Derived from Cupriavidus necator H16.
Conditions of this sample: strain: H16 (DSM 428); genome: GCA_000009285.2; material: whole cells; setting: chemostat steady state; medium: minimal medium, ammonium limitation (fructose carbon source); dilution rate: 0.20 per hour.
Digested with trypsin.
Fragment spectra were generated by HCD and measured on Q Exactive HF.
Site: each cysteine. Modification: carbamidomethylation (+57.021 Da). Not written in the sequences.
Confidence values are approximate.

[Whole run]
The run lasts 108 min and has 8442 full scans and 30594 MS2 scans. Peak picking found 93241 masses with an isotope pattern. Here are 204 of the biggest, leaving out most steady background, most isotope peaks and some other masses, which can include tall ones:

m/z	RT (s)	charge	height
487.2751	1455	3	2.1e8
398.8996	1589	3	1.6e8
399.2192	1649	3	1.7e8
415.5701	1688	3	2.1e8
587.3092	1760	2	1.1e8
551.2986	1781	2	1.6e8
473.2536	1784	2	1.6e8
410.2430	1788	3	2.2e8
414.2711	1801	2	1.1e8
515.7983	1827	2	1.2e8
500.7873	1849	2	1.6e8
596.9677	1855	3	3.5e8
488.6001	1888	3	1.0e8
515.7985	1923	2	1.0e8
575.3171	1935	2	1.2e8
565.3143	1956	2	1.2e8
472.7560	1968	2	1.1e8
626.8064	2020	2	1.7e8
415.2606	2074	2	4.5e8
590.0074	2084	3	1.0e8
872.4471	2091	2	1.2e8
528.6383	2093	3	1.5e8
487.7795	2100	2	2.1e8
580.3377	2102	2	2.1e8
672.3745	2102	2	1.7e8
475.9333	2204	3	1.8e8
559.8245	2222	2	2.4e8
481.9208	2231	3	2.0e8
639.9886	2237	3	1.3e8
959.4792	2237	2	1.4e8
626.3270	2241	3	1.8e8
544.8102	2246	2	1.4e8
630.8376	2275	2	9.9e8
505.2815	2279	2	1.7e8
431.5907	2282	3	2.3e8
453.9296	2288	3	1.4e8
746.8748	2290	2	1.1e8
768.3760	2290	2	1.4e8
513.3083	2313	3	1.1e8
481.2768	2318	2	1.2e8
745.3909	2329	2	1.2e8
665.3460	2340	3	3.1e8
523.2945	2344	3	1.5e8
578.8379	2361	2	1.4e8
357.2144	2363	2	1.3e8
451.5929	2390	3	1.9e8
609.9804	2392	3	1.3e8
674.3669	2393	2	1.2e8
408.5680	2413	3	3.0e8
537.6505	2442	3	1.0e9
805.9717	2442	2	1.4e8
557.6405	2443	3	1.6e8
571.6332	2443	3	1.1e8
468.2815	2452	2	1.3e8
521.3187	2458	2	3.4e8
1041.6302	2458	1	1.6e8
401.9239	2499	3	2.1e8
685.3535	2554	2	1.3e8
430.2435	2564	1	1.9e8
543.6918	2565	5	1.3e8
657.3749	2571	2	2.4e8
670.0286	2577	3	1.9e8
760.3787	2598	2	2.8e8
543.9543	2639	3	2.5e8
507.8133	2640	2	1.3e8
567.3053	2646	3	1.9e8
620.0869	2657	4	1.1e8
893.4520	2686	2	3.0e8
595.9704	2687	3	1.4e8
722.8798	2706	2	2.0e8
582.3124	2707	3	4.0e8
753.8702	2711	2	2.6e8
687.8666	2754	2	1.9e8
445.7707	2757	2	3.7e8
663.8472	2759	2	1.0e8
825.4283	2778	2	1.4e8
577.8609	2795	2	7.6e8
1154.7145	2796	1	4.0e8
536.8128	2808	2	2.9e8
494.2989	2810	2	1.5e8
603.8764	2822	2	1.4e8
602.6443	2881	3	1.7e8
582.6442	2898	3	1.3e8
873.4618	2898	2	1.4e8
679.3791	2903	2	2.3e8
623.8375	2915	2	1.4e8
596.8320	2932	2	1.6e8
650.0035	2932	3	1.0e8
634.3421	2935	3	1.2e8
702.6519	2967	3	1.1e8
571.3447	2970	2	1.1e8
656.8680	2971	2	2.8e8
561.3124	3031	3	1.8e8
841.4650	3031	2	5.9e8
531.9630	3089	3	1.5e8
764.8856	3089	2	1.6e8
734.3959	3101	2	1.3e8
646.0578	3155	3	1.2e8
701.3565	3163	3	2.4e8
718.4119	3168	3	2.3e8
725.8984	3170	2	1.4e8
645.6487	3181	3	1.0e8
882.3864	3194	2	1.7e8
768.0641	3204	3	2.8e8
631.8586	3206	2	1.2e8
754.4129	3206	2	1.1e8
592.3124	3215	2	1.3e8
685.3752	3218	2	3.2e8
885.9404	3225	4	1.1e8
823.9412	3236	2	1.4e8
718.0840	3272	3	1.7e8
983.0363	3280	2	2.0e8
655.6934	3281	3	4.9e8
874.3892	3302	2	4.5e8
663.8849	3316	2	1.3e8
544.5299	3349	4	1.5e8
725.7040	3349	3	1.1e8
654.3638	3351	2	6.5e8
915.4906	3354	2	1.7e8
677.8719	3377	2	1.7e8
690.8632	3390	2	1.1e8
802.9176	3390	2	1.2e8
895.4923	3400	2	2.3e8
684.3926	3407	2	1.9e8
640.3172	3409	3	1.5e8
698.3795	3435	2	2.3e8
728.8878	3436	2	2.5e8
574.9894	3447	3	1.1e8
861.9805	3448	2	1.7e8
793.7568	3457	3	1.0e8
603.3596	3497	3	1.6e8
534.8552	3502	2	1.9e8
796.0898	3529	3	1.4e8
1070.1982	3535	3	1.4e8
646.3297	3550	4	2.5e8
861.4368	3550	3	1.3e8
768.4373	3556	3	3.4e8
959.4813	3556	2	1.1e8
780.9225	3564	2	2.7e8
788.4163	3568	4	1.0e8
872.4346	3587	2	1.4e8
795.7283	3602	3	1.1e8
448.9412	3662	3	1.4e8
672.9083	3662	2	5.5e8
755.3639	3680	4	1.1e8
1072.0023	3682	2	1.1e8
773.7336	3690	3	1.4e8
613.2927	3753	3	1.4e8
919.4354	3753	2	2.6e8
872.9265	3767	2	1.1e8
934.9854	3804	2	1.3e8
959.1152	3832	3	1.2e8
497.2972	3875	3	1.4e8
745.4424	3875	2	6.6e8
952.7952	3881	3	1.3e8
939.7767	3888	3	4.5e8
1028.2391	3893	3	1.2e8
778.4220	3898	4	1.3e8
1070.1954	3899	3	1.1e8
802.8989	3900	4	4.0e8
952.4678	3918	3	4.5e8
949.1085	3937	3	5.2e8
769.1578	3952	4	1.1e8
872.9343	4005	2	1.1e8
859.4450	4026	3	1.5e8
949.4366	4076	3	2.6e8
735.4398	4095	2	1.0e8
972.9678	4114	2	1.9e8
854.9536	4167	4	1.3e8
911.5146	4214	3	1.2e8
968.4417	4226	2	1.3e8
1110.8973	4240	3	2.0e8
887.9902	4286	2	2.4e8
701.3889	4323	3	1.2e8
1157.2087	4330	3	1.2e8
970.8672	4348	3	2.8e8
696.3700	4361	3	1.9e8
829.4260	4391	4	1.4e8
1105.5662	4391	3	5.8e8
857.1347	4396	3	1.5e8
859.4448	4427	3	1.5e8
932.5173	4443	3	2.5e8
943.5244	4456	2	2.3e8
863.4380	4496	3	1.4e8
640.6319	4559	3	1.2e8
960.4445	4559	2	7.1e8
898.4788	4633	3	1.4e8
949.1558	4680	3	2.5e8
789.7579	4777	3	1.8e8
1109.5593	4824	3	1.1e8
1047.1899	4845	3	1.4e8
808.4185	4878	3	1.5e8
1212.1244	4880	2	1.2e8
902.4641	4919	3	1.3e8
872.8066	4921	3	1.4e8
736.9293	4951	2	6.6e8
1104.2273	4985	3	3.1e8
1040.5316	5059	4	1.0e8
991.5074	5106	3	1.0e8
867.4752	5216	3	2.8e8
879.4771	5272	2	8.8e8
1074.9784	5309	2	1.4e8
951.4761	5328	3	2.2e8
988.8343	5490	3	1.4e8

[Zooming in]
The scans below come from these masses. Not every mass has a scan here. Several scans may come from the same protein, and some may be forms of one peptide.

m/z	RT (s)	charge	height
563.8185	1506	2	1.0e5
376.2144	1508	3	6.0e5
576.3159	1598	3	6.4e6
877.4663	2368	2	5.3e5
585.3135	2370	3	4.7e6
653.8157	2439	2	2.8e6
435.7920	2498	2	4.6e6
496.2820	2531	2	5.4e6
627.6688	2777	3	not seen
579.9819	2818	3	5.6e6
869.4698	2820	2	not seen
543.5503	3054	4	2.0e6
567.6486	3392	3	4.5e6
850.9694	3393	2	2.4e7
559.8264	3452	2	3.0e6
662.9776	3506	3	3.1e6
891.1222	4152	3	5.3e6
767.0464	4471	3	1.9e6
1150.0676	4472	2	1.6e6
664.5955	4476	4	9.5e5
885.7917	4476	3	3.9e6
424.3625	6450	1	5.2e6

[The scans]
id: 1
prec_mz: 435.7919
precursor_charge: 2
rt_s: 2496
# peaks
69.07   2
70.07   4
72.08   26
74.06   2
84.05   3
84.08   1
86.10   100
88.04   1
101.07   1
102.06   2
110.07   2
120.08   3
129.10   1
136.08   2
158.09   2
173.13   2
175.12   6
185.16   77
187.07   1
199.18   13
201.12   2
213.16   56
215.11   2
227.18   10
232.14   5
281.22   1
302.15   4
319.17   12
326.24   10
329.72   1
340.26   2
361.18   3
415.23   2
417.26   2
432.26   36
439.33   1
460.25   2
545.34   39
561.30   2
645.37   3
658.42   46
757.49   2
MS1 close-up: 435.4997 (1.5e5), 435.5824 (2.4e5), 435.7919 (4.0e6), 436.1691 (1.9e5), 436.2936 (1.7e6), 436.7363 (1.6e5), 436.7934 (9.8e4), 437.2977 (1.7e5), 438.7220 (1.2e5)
Fragment assignments: 175.12 -> y1 +R, 232.14 -> y2 +G, 319.17 -> y3 +S, 432.26 -> y4 +I, 545.34 -> y5 +L, 658.42 -> y6 +I, 329.72 -> y6^2, 757.49 -> y7 +V, 213.16 -> b2 +IV, 326.24 -> b3 +I, 439.33 -> b4 +L, 158.09 -> y1-NH3, 215.11 -> y2-NH3, 302.15 -> y3-NH3, 415.23 -> y4-NH3, 185.16 -> a2, 173.13 -> int(IS-CO), 199.18 -> int(IL-CO), 201.12 -> int(IS), 227.18 -> int(IL), 340.26 -> int(ILI), 72.08 -> V immonium, 86.10 -> L/I immonium
Best hit: IVILISGR (0.99)
Further peaks fit a co-eluting peptide: RLFLDVTVEGR [z=3] - 361.18 -> y3, 417.26 -> b3, 460.25 -> y4, 561.30 -> y5, 645.37 -> b5

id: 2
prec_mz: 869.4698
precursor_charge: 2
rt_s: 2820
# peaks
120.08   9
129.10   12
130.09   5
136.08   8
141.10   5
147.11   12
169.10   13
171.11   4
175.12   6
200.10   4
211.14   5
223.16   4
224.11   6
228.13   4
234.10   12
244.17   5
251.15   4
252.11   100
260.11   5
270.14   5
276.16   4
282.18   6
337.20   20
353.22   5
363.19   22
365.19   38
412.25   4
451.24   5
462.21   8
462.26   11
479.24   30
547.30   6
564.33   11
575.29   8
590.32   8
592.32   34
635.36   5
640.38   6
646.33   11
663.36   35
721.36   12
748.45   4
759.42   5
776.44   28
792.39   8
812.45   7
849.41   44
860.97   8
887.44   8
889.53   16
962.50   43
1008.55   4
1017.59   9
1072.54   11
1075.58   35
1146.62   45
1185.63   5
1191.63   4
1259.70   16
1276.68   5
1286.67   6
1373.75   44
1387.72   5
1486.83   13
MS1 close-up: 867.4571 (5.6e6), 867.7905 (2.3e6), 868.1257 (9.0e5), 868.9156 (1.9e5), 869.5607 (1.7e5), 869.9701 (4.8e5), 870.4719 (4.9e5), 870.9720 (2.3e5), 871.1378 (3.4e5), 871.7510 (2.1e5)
Fragment assignments: 147.11 -> y1 +K, 276.16 -> y2 +E, 363.19 -> y3 +S, 462.26 -> y4 +V, 590.32 -> y5 +Q, 721.36 -> y6 +M, 792.39 -> y7 +A, 849.41 -> y8 +G, 962.50 -> y9 +L, 1075.58 -> y10 +I, 1146.62 -> y11 +A, 1259.70 -> y12 +L, 1373.75 -> y13 +N, 1486.83 -> y14 +I, 812.45 -> y15^2 +H, 252.11 -> b3 +GGH, 365.19 -> b4 +I, 479.24 -> b5 +N, 592.32 -> b6 +L, 663.36 -> b7 +A, 776.44 -> b8 +I, 889.53 -> b9 +L, 1017.59 -> b11 +GA, 1276.68 -> b13 +MQ, 129.10 -> y1-H2O, 130.09 -> y1-NH3, 234.10 -> b3-H2O, 462.21 -> b5-NH3, 575.29 -> b6-NH3, 646.33 -> b7-NH3, 759.42 -> b8-NH3, 224.11 -> a3, 337.20 -> a4, 451.24 -> a5, 564.33 -> a6, 635.36 -> a7, 748.45 -> a8, 171.11 -> int(LG), 223.16 -> int(HI-CO), 228.13 -> int(IN), 251.15 -> int(HI), 260.11 -> int(MQ), 412.25 -> int(INLA)
Best hit: GGHINLAILGAMQVSEK (0.99)

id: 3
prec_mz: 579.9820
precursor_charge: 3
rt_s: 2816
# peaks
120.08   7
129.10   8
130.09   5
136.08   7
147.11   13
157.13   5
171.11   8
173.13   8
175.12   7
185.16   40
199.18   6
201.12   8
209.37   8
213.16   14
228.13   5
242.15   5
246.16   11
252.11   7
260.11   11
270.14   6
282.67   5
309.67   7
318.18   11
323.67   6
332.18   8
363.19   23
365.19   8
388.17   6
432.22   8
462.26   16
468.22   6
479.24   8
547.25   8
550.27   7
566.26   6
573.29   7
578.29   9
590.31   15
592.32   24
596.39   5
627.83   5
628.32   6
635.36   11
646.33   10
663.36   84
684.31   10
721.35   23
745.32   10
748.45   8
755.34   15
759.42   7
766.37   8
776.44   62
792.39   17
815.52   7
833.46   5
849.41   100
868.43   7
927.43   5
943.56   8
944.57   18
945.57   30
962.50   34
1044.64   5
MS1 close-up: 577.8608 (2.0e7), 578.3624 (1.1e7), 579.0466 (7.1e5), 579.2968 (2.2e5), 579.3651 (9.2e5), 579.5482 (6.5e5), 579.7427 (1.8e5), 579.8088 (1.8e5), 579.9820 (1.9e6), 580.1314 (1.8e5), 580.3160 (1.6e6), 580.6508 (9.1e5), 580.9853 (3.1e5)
The same neutral mass as scan 2, in a different charge state and at about the same time. The peaks in common include that scan's y1, y3, y4, y5, y6, y7, y8 and y9.
Fragment assignments: 147.11 -> y1 +K, 363.19 -> y3 +SE, 462.26 -> y4 +V, 590.31 -> y5 +Q, 721.35 -> y6 +M, 792.39 -> y7 +A, 849.41 -> y8 +G, 962.50 -> y9 +L, 252.11 -> b3 +GGH, 365.19 -> b4 +I, 479.24 -> b5 +N, 592.32 -> b6 +L, 663.36 -> b7 +A, 332.18 -> b7^2, 776.44 -> b8 +I, 129.10 -> y1-H2O, 130.09 -> y1-NH3, 573.29 -> y5-NH3, 646.33 -> b7-NH3, 323.67 -> b7-NH3^2, 759.42 -> b8-NH3, 635.36 -> a7, 748.45 -> a8, 171.11 -> int(LG), 228.13 -> int(IN), 242.15 -> int(LGA), 260.11 -> int(MQ), 388.17 -> int(GAMQ)
Best hit: GGHINLAILGAMQVSEK (0.99)

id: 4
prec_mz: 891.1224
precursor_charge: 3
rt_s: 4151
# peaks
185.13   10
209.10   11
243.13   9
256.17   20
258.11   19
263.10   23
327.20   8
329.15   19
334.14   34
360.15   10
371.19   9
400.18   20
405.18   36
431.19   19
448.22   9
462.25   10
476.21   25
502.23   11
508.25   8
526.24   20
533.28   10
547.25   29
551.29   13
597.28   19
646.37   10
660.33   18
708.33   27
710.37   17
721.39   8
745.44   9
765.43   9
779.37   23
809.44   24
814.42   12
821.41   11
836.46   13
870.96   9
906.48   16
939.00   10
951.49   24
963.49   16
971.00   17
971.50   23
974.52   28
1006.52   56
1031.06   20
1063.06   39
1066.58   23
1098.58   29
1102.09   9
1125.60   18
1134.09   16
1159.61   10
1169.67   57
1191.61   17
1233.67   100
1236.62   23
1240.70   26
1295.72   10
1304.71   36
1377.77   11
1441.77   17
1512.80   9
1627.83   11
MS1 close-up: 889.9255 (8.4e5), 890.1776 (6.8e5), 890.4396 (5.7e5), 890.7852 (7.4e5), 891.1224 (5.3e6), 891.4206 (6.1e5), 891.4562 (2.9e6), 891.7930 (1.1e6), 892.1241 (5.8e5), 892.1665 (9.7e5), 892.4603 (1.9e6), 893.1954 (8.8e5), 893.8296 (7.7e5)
Fragment assignments: 526.24 -> y4, 597.28 -> y5 +A, 710.37 -> y6 +L, 809.44 -> y7 +V, 1233.67 -> y11, 1304.71 -> y12 +A, 1441.77 -> y13 +H, 721.39 -> y13^2, 1512.80 -> y14 +A, 1627.83 -> y15 +D, 814.42 -> y15^2, 870.96 -> y16^2 +I, 906.48 -> y17^2 +A, 971.00 -> y18^2 +E, 1006.52 -> y19^2 +A, 1063.06 -> y20^2 +L, 1098.58 -> y21^2 +A, 1134.09 -> y22^2 +A, 1191.61 -> y23^2 +D, 405.18 -> b4, 476.21 -> b5 +A, 547.25 -> b6 +A, 660.33 -> b7 +L, 462.25 -> y4-CH4SO, 533.28 -> y5-CH4SO, 646.37 -> y6-CH4SO, 745.44 -> y7-CH4SO, 1169.67 -> y11-CH4SO, 1240.70 -> y12-CH4SO, 1377.77 -> y13-CH4SO, 939.00 -> y18-CH4SO^2, 974.52 -> y19-CH4SO^2, 1031.06 -> y20-CH4SO^2, 1066.58 -> y21-CH4SO^2, 1102.09 -> y22-CH4SO^2, 1159.61 -> y23-CH4SO^2, 448.22 -> a5, 185.13 -> int(AL), 209.10 -> int(AH), 256.17 -> int(AAL), 258.11 -> int(DAA), 263.10 -> int(FD), 327.20 -> int(AALA), 334.14 -> int(AFD), 371.19 -> int(DAAL), 971.50 -> y18^2 isotope
Best hit: AAFDAALAEAIDAHAPDLVVLAGFM[Oxidation]R (0.99)

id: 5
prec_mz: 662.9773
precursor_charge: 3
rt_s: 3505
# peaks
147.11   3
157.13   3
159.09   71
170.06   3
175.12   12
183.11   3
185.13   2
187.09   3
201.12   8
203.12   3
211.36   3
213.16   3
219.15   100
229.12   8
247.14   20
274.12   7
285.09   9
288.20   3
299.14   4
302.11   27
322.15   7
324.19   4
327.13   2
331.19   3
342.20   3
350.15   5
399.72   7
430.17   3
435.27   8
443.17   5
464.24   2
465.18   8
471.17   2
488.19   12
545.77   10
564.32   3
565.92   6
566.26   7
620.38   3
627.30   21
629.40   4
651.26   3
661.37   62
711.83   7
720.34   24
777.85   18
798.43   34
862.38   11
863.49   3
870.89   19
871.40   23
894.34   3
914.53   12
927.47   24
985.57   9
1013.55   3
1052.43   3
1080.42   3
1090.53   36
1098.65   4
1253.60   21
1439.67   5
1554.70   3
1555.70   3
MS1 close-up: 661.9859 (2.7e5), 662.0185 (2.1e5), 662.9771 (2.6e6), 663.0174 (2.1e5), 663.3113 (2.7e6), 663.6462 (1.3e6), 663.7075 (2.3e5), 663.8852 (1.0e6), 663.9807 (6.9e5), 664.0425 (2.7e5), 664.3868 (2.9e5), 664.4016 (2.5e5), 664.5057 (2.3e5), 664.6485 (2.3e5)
Fragment assignments: 175.12 -> y1 +R, 288.20 -> y2 +I, 435.27 -> y3 +F, 564.32 -> y4 +E, 661.37 -> y5 +P, 331.19 -> y5^2, 798.43 -> y6 +H, 399.72 -> y6^2, 927.47 -> y7 +E, 464.24 -> y7^2, 1090.53 -> y8 +Y, 545.77 -> y8^2, 1253.60 -> y9 +Y, 627.30 -> y9^2, 1439.67 -> y10 +W, 720.34 -> y10^2, 1554.70 -> y11 +D, 777.85 -> y11^2, 870.89 -> y12^2 +W, 247.14 -> b2 +FV, 711.83 -> y10-NH3^2, 862.38 -> y12-NH3^2, 219.15 -> a2, 274.12 -> int(WD-CO), 299.14 -> int(YY-CO), 302.11 -> int(WD), 322.15 -> int(WY-CO), 327.13 -> int(YY), 350.15 -> int(WY), 430.17 -> int(YEH), 465.18 -> int(DWY), 488.19 -> int(WDW), 651.26 -> int(WDWY), 159.09 -> W immonium, 871.40 -> y12^2 isotope, 1555.70 -> y11 isotope
Best hit: FVWDWYYEHPEFIR (0.99)

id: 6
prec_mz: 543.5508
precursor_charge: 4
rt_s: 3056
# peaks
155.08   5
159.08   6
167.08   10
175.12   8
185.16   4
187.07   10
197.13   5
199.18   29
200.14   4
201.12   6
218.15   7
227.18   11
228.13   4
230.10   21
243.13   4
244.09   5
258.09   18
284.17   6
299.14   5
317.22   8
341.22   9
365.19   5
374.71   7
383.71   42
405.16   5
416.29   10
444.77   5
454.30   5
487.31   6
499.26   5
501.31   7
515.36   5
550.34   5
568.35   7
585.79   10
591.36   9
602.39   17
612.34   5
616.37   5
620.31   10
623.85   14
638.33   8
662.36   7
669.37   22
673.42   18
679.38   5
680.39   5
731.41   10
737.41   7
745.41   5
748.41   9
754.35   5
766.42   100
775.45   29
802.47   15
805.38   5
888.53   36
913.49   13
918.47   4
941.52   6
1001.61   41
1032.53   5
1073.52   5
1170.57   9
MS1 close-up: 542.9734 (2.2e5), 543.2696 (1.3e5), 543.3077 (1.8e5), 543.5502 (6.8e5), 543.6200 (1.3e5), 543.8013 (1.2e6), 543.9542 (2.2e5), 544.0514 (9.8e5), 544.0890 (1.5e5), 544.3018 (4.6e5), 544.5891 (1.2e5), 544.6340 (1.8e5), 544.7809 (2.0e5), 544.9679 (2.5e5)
Fragment assignments: 284.17 -> y2 +HK, 499.26 -> y4 +NT, 612.34 -> y5 +L, 669.37 -> y6 +G, 766.42 -> y7 +P, 383.71 -> y7^2, 913.49 -> y8 +F, 1073.52 -> y9 +C, 1170.57 -> y10 +P, 585.79 -> y10^2, 227.18 -> b2 +LL, 341.22 -> b3 +N, 454.30 -> b4 +I, 591.36 -> b5 +H, 775.45 -> b7 +PS, 888.53 -> b8 +L, 444.77 -> b8^2, 1001.61 -> b9 +L, 501.31 -> b9^2, 748.41 -> y7-H2O, 374.71 -> y7-H2O^2, 199.18 -> a2, 155.08 -> int(PG), 200.14 -> int(LN-CO), 201.12 -> int(SL), 228.13 -> int(LN), 230.10 -> int(PC-CO), 258.09 -> int(PC), 365.19 -> int(NIH), 405.16 -> int(PCF), 620.31 -> int(PGLNTH)
Best hit: LLNIHPSLLPCFPGLNTHK (0.99)

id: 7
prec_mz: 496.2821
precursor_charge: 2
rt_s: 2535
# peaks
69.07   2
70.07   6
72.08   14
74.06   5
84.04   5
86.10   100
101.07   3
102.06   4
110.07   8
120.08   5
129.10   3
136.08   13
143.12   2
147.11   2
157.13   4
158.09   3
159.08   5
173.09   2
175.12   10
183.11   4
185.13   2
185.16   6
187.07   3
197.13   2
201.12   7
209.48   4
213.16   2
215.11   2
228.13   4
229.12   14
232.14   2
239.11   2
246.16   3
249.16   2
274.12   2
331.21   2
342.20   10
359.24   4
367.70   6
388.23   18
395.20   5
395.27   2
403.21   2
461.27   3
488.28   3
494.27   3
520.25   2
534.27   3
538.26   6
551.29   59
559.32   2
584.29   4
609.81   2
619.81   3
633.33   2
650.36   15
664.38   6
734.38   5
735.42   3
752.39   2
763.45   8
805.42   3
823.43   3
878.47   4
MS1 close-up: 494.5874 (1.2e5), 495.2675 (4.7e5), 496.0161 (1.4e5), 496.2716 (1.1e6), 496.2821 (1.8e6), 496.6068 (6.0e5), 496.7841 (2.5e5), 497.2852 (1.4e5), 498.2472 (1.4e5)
Fragment assignments: 175.12 -> y1 +R, 246.16 -> y2 +A, 359.24 -> y3 +I, 633.33 -> b6, 158.09 -> y1-NH3, 197.13 -> b2-H2O, 74.06 -> a1, 84.04 -> E-H2O immonium, 86.10 -> L/I immonium, 102.06 -> E immonium, 120.08 -> F immonium
Best hit: TIFEAAIAR (0.50)
Further peaks fit a co-eluting peptide: HTEIGLTAIYGVGR [z=3] - 232.14 -> y2, 239.11 -> b2, 331.21 -> y3, 388.23 -> y4, 538.26 -> b5, 551.29 -> y5, 664.38 -> y6, 735.42 -> y7, 752.39 -> b7, 823.43 -> b8

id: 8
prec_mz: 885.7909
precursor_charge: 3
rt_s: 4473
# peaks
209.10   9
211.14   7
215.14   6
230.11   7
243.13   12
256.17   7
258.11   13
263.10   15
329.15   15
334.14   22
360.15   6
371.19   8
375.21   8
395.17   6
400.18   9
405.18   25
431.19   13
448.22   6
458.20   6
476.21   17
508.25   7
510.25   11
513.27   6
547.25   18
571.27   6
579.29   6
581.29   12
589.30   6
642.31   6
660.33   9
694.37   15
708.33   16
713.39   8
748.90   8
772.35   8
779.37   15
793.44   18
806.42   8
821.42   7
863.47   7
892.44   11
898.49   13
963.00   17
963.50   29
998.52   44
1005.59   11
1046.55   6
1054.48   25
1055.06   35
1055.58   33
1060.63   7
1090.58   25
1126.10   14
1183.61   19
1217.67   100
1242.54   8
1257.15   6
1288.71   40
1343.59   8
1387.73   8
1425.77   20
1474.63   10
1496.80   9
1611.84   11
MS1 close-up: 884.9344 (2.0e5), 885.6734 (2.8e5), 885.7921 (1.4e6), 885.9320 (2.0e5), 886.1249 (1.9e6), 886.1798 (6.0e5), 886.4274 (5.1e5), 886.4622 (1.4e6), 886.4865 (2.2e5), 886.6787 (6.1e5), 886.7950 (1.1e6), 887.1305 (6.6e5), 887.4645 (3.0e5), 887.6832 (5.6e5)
Relative to scan 4, the neutral mass is about 15.99 Da lighter. The peaks in common include scan 4's b4, b5, b6 and b7. Moved by the same mass: that scan's y4 to 510.25, y5 to 581.29, y6 to 694.37, y7 to 793.44, y11 to 1217.67.
Fragment assignments: 510.25 -> y4, 581.29 -> y5 +A, 694.37 -> y6 +L, 793.44 -> y7 +V, 1005.59 -> y9 +LV, 1217.67 -> y11 +PD, 1288.71 -> y12 +A, 1425.77 -> y13 +H, 713.39 -> y13^2, 1496.80 -> y14 +A, 748.90 -> y14^2, 1611.84 -> y15 +D, 806.42 -> y15^2, 898.49 -> y17^2 +AI, 963.00 -> y18^2 +E, 998.52 -> y19^2 +A, 1055.06 -> y20^2 +L, 1090.58 -> y21^2 +A, 1126.10 -> y22^2 +A, 1183.61 -> y23^2 +D, 1257.15 -> y24^2 +F, 405.18 -> b4, 476.21 -> b5 +A, 547.25 -> b6 +A, 660.33 -> b7 +L, 1046.55 -> y20-NH3^2, 458.20 -> b5-H2O, 448.22 -> a5, 209.10 -> int(AH), 256.17 -> int(AAL), 258.11 -> int(DAA), 263.10 -> int(FD), 334.14 -> int(AFD), 371.19 -> int(DAAL), 395.17 -> int(DAHA), 963.50 -> y18^2 isotope
Best hit: AAFDAALAEAIDAHAPDLVVLAGFMR (0.99)

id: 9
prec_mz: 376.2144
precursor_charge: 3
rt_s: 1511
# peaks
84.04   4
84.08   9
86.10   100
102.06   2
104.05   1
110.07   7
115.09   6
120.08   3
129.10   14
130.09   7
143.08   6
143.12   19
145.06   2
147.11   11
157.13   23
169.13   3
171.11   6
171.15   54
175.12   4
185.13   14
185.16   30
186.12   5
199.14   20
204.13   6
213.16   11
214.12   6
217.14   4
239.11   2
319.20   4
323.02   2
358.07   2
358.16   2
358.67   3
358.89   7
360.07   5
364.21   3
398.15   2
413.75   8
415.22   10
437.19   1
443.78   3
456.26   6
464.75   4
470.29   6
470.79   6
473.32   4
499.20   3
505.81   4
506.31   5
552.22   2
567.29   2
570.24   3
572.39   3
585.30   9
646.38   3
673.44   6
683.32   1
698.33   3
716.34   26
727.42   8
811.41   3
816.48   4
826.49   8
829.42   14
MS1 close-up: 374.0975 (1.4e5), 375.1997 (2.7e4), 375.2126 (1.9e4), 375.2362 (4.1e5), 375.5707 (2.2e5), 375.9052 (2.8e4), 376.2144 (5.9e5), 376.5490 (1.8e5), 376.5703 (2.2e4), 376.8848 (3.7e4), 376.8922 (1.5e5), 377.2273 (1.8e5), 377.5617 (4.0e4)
Fragment assignments: 147.11 -> y1 +K, 319.20 -> y3 +TA, 456.26 -> y4 +H, 585.30 -> y5 +E, 716.34 -> y6 +M, 358.67 -> y6^2, 829.42 -> y7 +L, 415.22 -> y7^2, 464.75 -> y8^2 +V, 199.14 -> b2 +VV, 129.10 -> y1-H2O, 130.09 -> y1-NH3, 567.29 -> y5-H2O, 698.33 -> y6-H2O, 811.41 -> y7-H2O, 171.15 -> a2, 185.16 -> int(VL-CO), 213.16 -> int(VL), 239.11 -> int(HT), 398.15 -> int(MEH), 499.20 -> int(MEHT), 84.04 -> E-H2O immonium, 84.08 -> K-NH3 immonium, 86.10 -> L/I immonium, 102.06 -> E immonium, 104.05 -> M immonium, 110.07 -> H immonium
Best hit: VVVLMEHTAK (0.99)

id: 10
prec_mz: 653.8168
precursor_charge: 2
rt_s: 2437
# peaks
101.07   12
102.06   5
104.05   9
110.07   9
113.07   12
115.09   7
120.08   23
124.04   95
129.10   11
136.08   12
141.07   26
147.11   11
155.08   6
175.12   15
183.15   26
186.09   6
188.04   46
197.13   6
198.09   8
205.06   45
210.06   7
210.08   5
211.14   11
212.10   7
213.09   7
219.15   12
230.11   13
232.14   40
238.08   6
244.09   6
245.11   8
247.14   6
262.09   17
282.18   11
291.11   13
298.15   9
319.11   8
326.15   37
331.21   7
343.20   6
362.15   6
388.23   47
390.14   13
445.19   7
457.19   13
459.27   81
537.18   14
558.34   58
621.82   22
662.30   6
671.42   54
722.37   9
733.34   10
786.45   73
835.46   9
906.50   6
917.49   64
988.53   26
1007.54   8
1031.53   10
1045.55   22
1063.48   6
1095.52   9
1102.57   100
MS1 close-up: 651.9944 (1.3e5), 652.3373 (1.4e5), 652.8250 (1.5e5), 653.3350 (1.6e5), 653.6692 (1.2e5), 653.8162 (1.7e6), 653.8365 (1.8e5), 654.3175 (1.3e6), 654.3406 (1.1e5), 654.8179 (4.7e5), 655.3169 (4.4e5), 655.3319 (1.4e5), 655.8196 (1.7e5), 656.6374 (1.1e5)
Fragment assignments: 175.12 -> y1 +R, 232.14 -> y2 +G, 331.21 -> y3 +V, 388.23 -> y4 +G, 459.27 -> y5 +A, 558.34 -> y6 +V, 671.42 -> y7 +L, 786.45 -> y8 +D, 917.49 -> y9 +M, 988.53 -> y10 +A, 1045.55 -> y11 +G, 1102.57 -> y12 +G, 205.06 -> b2 +GM[Oxidation], 262.09 -> b3 +G, 319.11 -> b4 +G, 390.14 -> b5 +A, 141.07 -> b2-CH4SO, 198.09 -> b3-CH4SO, 326.15 -> b5-CH4SO, 457.19 -> b6-CH4SO, 362.15 -> a5, 621.82 -> precursor-CH4SO^2, 186.09 -> int(GGA), 104.05 -> M immonium
Best hit: GM[Oxidation]GGAMDLVAGVGR (0.99)

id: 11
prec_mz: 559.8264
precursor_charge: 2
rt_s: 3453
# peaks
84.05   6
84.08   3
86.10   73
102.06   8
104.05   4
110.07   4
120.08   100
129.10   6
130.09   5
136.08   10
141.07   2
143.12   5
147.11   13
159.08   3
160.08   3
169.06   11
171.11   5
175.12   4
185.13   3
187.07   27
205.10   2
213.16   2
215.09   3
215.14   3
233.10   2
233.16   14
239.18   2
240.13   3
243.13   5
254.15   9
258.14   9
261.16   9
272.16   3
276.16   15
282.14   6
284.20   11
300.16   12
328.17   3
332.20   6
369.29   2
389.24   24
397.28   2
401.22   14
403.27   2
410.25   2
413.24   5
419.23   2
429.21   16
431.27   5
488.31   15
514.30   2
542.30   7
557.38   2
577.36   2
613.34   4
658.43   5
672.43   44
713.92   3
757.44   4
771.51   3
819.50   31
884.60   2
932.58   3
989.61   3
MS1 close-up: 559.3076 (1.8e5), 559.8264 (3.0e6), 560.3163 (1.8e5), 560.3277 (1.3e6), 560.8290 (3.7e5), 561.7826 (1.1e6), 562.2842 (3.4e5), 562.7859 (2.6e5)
Fragment assignments: 147.11 -> y1 +K, 276.16 -> y2 +E, 389.24 -> y3 +L, 488.31 -> y4 +V, 672.43 -> y6 +LA, 819.50 -> y7 +F, 410.25 -> y7^2, 932.58 -> y8 +L, 989.61 -> y9 +G, 187.07 -> b2 +EG, 300.16 -> b3 +L, 129.10 -> y1-H2O, 130.09 -> y1-NH3, 258.14 -> y2-H2O, 169.06 -> b2-H2O, 282.14 -> b3-H2O, 429.21 -> b4-H2O, 542.30 -> b5-H2O, 613.34 -> b6-H2O, 102.06 -> a1, 159.08 -> a2, 272.16 -> a3, 143.12 -> int(GL-CO), 171.11 -> int(GL), 185.13 -> int(LA), 213.16 -> int(VL), 215.14 -> int(LE-CO), 233.16 -> int(LF-CO), 243.13 -> int(LE), 261.16 -> int(LF), 284.20 -> int(LAV), 332.20 -> int(FLA), 397.28 -> int(LAVL), 413.24 -> int(AVLE), 431.27 -> int(GLFL), 84.05 -> E-H2O immonium, 84.08 -> K-NH3 immonium, 86.10 -> L/I immonium, 120.08 -> F immonium
Best hit: EGLFLAVLEK (0.99)

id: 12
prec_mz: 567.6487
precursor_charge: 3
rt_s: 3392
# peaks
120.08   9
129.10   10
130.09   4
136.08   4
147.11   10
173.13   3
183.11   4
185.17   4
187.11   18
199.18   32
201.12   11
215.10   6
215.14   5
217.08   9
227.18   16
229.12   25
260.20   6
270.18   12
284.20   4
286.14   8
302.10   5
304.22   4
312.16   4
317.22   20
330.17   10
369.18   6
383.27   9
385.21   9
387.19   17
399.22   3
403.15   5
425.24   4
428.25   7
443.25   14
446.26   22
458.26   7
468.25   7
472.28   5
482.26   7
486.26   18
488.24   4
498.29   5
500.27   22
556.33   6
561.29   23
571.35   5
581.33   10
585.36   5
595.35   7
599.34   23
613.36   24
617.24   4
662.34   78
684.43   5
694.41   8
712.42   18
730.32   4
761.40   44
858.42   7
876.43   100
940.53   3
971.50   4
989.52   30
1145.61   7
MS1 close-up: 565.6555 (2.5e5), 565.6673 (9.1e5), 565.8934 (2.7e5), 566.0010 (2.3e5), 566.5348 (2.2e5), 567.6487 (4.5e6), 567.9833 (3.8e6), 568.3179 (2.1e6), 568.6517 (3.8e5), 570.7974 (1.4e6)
Fragment assignments: 147.11 -> y1 +K, 260.20 -> y2 +L, 317.22 -> y3 +G, 446.26 -> y4 +E, 561.29 -> y5 +D, 662.34 -> y6 +T, 761.40 -> y7 +V, 876.43 -> y8 +D, 989.52 -> y9 +I, 1145.61 -> y11 +GV, 227.18 -> b2 +II, 443.25 -> b4 +TD, 556.33 -> b5 +L, 613.36 -> b6 +G, 712.42 -> b7 +V, 940.53 -> b9 +ID, 129.10 -> y1-H2O, 130.09 -> y1-NH3, 428.25 -> y4-H2O, 858.42 -> y8-H2O, 971.50 -> y9-H2O, 486.26 -> y9-H2O^2, 425.24 -> b4-H2O, 595.35 -> b6-H2O, 694.41 -> b7-H2O, 199.18 -> a2, 585.36 -> a6, 684.43 -> a7, 173.13 -> int(VT-CO), 183.11 -> int(VT-H2O), 187.11 -> int(DV-CO), 201.12 -> int(VT), 215.10 -> int(DV), 215.14 -> int(IT), 217.08 -> int(TD), 229.12 -> int(DL), 270.18 -> int(LGV), 286.14 -> int(DLG), 302.10 -> int(DEG), 312.16 -> int(ITD-H2O), 330.17 -> int(ITD), 383.27 -> int(LGVI), 385.21 -> int(DLGV), 387.19 -> int(TDLG), 403.15 -> int(TDEG)
Best hit: IITDLGVIDVTDEGLK (0.99)

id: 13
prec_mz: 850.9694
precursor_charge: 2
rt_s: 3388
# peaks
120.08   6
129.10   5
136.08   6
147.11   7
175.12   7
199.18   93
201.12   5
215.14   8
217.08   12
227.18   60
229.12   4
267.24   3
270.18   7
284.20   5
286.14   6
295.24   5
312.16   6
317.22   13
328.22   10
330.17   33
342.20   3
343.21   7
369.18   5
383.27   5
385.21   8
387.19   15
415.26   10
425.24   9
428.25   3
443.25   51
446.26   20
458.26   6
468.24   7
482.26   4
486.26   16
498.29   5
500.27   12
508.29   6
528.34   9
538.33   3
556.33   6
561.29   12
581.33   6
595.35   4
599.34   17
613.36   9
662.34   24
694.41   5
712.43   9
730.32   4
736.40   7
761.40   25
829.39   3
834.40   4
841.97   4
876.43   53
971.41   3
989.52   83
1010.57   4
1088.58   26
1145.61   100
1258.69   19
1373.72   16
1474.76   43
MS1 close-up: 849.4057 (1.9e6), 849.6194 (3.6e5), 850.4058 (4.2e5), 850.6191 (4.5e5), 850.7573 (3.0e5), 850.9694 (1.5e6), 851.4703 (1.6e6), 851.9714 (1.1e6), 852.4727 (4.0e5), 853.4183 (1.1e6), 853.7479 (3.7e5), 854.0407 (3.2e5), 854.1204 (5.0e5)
Same neutral mass as scan 12, at another charge and at about the same time. Shared peaks include scan 12's y3, y4, y5, y6, y7, y8, y9 and y11.
Fragment assignments: 147.11 -> y1 +K, 317.22 -> y3 +GL, 446.26 -> y4 +E, 561.29 -> y5 +D, 662.34 -> y6 +T, 761.40 -> y7 +V, 876.43 -> y8 +D, 989.52 -> y9 +I, 1088.58 -> y10 +V, 1145.61 -> y11 +G, 1258.69 -> y12 +L, 1373.72 -> y13 +D, 1474.76 -> y14 +T, 227.18 -> b2 +II, 328.22 -> b3 +T, 443.25 -> b4 +D, 556.33 -> b5 +L, 613.36 -> b6 +G, 712.43 -> b7 +V, 129.10 -> y1-H2O, 428.25 -> y4-H2O, 486.26 -> y9-H2O^2, 425.24 -> b4-H2O, 538.33 -> b5-H2O, 595.35 -> b6-H2O, 694.41 -> b7-H2O, 199.18 -> a2, 415.26 -> a4, 528.34 -> a5, 841.97 -> precursor-H2O^2, 201.12 -> int(VT), 215.14 -> int(IT), 217.08 -> int(TD), 229.12 -> int(DL), 270.18 -> int(LGV), 286.14 -> int(DLG), 312.16 -> int(ITD-H2O), 330.17 -> int(ITD), 383.27 -> int(LGVI), 385.21 -> int(DLGV), 387.19 -> int(TDLG)
Best hit: IITDLGVIDVTDEGLK (0.99)

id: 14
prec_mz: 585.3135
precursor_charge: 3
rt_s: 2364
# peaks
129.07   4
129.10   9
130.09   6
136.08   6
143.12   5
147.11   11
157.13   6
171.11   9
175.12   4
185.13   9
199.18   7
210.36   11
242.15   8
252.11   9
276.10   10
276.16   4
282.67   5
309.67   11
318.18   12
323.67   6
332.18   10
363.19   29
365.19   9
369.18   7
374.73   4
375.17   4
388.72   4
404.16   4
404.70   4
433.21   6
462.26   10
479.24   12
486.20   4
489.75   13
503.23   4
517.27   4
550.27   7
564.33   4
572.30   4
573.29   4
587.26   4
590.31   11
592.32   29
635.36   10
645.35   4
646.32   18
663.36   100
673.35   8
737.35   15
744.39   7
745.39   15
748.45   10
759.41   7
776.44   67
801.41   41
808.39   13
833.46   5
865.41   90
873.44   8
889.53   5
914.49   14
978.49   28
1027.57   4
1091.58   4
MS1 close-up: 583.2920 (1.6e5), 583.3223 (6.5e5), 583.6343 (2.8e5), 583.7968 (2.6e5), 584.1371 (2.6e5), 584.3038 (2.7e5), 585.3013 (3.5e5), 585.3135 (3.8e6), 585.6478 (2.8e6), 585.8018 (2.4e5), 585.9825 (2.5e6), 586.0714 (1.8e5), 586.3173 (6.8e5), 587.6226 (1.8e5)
Compared with scan 2, the neutral mass is about 15.99 Da heavier. The peaks in common include scan 2's b7, b8, b9, y1, y2, y3, y4 and y5. Shifted by that mass: that scan's y6 to 737.35, y7 to 808.39, y8 to 865.41, y9 to 978.49, y10 to 1091.58.
Fragment assignments: 147.11 -> y1 +K, 276.16 -> y2 +E, 363.19 -> y3 +S, 462.26 -> y4 +V, 590.31 -> y5 +Q, 737.35 -> y6 +M[Oxidation], 369.18 -> y6^2, 808.39 -> y7 +A, 404.70 -> y7^2, 865.41 -> y8 +G, 433.21 -> y8^2, 978.49 -> y9 +L, 489.75 -> y9^2, 1091.58 -> y10 +I, 252.11 -> b3 +GGH, 365.19 -> b4 +I, 479.24 -> b5 +N, 592.32 -> b6 +L, 663.36 -> b7 +A, 332.18 -> b7^2, 776.44 -> b8 +I, 388.72 -> b8^2, 889.53 -> b9 +L, 129.10 -> y1-H2O, 130.09 -> y1-NH3, 572.30 -> y5-H2O, 573.29 -> y5-NH3, 673.35 -> y6-CH4SO, 744.39 -> y7-CH4SO, 801.41 -> y8-CH4SO, 914.49 -> y9-CH4SO, 1027.57 -> y10-CH4SO, 645.35 -> b7-H2O, 323.67 -> b7-NH3^2, 759.41 -> b8-NH3, 564.33 -> a6, 635.36 -> a7, 748.45 -> a8, 129.07 -> int(GA), 143.12 -> int(LG-CO), 157.13 -> int(LA-CO), 171.11 -> int(LG), 185.13 -> int(LA), 242.15 -> int(LGA), 276.10 -> int(M[Oxidation]Q), 375.17 -> int(M[Oxidation]QV), 404.16 -> int(GAM[Oxidation]Q)
Best hit: GGHINLAILGAM[Oxidation]QVSEK (0.99)

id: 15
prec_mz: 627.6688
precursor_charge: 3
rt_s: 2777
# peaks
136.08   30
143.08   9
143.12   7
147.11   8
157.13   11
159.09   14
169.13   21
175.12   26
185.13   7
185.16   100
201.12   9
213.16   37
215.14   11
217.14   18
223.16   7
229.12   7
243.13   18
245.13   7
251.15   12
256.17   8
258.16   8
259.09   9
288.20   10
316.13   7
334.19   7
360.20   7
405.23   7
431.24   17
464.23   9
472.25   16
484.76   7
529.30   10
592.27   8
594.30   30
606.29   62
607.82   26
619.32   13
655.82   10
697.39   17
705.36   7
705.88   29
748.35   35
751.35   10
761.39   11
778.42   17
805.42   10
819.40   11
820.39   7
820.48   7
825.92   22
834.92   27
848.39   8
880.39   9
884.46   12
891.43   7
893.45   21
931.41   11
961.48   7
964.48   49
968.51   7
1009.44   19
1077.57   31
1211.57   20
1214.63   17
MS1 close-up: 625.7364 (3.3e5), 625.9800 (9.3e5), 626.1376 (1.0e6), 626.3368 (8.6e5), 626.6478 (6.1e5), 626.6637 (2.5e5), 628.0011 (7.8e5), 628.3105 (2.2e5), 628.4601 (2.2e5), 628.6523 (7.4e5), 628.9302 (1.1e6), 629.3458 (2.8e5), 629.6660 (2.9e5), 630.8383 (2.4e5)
Fragment assignments: 175.12 -> y1 +R, 360.20 -> y3 +NA, 431.24 -> y4 +A, 594.30 -> y5 +Y, 778.42 -> y7 +AL, 893.45 -> y8 +D, 964.48 -> y9 +A, 1077.57 -> y10 +L, 1214.63 -> y11 +H, 607.82 -> y11^2, 705.88 -> y13^2 +PV, 834.92 -> y15^2 +EE, 884.46 -> y16^2 +V, 213.16 -> b2 +LV, 825.92 -> y15-H2O^2, 185.16 -> a2, 157.13 -> int(LA-CO), 185.13 -> int(LA), 201.12 -> int(VE-CO), 223.16 -> int(HL-CO), 229.12 -> int(VE), 251.15 -> int(HL), 259.09 -> int(EE), 334.19 -> int(PVH), 136.08 -> Y immonium
Best hit: LVEEPVHLADALYANAR (0.99)

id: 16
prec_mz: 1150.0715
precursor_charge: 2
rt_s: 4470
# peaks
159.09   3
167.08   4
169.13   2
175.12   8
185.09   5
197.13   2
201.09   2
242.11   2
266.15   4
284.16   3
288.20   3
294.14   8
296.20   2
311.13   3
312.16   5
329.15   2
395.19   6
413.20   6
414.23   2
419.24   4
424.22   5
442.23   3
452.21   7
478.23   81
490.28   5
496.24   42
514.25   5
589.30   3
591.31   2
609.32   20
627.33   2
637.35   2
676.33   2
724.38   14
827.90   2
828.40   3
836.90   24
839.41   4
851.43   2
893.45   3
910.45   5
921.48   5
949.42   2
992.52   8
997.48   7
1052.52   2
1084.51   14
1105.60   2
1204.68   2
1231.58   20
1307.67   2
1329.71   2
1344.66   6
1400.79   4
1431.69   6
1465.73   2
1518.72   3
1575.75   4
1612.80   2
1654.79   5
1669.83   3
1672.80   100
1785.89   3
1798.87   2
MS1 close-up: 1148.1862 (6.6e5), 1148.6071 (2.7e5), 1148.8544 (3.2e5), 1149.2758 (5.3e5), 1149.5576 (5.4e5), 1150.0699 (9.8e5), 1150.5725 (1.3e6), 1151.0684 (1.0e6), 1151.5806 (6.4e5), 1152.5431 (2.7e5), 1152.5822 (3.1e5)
Fragment assignments: 175.12 -> y1 +R, 288.20 -> y2 +I, 419.24 -> y3 +M, 490.28 -> y4 +A, 637.35 -> y5 +F, 839.41 -> y7 +DS, 910.45 -> y8 +A, 997.48 -> y9 +S, 1084.51 -> y10 +S, 1231.58 -> y11 +F, 1344.66 -> y12 +I, 1431.69 -> y13 +S, 1518.72 -> y14 +S, 1672.80 -> y16 +PG, 836.90 -> y16^2, 1785.89 -> y17 +L, 893.45 -> y17^2, 312.16 -> b3 +[Gln->pyro-Glu]-QTV, 413.20 -> b4 +T, 514.25 -> b5 +T, 627.33 -> b6 +L, 724.38 -> b7 +P, 1575.75 -> b16, 1654.79 -> y16-H2O, 827.90 -> y16-H2O^2, 294.14 -> b3-H2O, 395.19 -> b4-H2O, 496.24 -> b5-H2O, 609.32 -> b6-H2O, 185.09 -> a2, 284.16 -> a3, 242.11 -> int(PGS), 329.15 -> int(PGSS), 442.23 -> int(PGSSI), 589.30 -> int(PGSSIF), 828.40 -> y16-H2O^2 isotope
Best hit: [Gln->pyro-Glu]-QTVTTLPGSSIFSSADSFAMIR (0.99)

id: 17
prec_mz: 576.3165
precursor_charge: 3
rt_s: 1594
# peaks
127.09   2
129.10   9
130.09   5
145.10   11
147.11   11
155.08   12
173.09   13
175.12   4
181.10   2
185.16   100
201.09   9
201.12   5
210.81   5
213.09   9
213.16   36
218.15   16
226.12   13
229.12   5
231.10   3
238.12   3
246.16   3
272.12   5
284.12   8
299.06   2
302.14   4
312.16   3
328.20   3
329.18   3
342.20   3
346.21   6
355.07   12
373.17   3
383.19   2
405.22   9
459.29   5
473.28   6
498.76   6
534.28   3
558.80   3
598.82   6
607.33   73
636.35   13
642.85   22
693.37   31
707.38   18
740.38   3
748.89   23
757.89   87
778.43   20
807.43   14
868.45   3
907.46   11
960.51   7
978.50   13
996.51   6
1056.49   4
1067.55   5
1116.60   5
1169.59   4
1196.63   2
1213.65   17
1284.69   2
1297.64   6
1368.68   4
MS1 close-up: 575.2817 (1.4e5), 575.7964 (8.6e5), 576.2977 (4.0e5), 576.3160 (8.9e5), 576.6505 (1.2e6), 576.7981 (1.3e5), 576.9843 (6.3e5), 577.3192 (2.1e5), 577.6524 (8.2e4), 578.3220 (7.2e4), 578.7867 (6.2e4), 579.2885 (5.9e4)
Fragment assignments: 147.11 -> y1 +K, 218.15 -> y2 +A, 346.21 -> y3 +Q, 459.29 -> y4 +I, 960.51 -> y8, 1116.60 -> y10 +GV, 558.80 -> y10^2, 1213.65 -> y11 +P, 607.33 -> y11^2, 1284.69 -> y12 +A, 642.85 -> y12^2, 693.37 -> y13^2 +T, 757.89 -> y14^2 +E, 807.43 -> y15^2 +V, 213.16 -> b2 +LV, 342.20 -> b3 +E, 129.10 -> y1-H2O, 130.09 -> y1-NH3, 201.12 -> y2-NH3, 328.20 -> y3-H2O, 329.18 -> y3-NH3, 1196.63 -> y11-NH3, 598.82 -> y11-NH3^2, 748.89 -> y14-H2O^2, 185.16 -> a2, 127.09 -> int(PG-CO), 155.08 -> int(PG), 213.09 -> int(ET-H2O), 226.12 -> int(APG), 229.12 -> int(VE), 231.10 -> int(ET), 284.12 -> int(ETA-H2O), 302.14 -> int(ETA)
Best hit: LVETAPGVSREEIQAK (0.99)
Further peaks fit a co-eluting peptide: ATAEAAYNIAR [z=2] - 173.09 -> b2, 175.12 -> y1, 246.16 -> y2, 373.17 -> b4, 473.28 -> y4, 636.35 -> y5, 707.38 -> y6, 778.43 -> y7, 907.46 -> y8, 978.50 -> y9

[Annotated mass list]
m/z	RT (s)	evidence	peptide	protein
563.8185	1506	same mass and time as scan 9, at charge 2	VVVLMEHTAK	CoA transferase subunit B (Q0KBZ9)
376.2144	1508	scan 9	VVVLMEHTAK	CoA transferase subunit B (Q0KBZ9)
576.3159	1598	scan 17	LVETAPGVSREEIQAK	CoA transferase subunit B (Q0KBZ9)
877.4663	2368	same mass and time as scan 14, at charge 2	GGHINLAILGAM[Oxidation]QVSEK	CoA transferase subunit B (Q0KBZ9)
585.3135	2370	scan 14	GGHINLAILGAM[Oxidation]QVSEK	CoA transferase subunit B (Q0KBZ9)
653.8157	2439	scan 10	GM[Oxidation]GGAMDLVAGVGR	CoA transferase subunit B (Q0KBZ9)
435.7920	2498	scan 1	IVILISGR	purN
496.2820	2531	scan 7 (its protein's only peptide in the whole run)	TIFEAAIAR (only a guess)	bphS, if the peptide is right (rests on one peptide)
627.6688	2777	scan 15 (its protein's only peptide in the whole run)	LVEEPVHLADALYANAR	cobU (rests on one peptide)
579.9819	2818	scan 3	GGHINLAILGAMQVSEK	CoA transferase subunit B (Q0KBZ9)
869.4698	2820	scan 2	GGHINLAILGAMQVSEK	CoA transferase subunit B (Q0KBZ9)
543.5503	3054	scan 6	LLNIHPSLLPCFPGLNTHK	purN
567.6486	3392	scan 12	IITDLGVIDVTDEGLK	CoA transferase subunit B (Q0KBZ9)
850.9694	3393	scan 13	IITDLGVIDVTDEGLK	CoA transferase subunit B (Q0KBZ9)
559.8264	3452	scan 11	EGLFLAVLEK	TetR/AcrR family transcriptional regulator (Q0KCI1)
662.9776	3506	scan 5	FVWDWYYEHPEFIR	TetR/AcrR family transcriptional regulator (Q0KCI1)
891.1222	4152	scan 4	AAFDAALAEAIDAHAPDLVVLAGFM[Oxidation]R	purN
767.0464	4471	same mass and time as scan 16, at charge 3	[Gln->pyro-Glu]-QTVTTLPGSSIFSSADSFAMIR	CoA transferase subunit B (Q0KBZ9)
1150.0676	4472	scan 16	[Gln->pyro-Glu]-QTVTTLPGSSIFSSADSFAMIR	CoA transferase subunit B (Q0KBZ9)
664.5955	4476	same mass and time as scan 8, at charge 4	AAFDAALAEAIDAHAPDLVVLAGFMR	purN
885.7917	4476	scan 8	AAFDAALAEAIDAHAPDLVVLAGFMR	purN
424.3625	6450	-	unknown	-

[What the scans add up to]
- Scans 1, 4, 6 and 8: 3 peptides of Phosphoribosylglycinamide formyltransferase (purN, A0AAE5ZIL6). These scans cover residues 4-11, 66-91 and 105-123 of its 222 residues.
- Scans 2, 3, 9, 10, 12, 13, 14, 16 and 17: 6 peptides of CoA transferase subunit B (H16_A1332, Q0KBZ9). These scans cover residues 72-110, 125-148 and 175-206 of its 212 residues.
- Scans 5 and 11: 2 peptides of TetR/AcrR family transcriptional regulator (H16_A1149, Q0KCI1). These scans cover residues 58-67 and 96-109 of its 211 residues.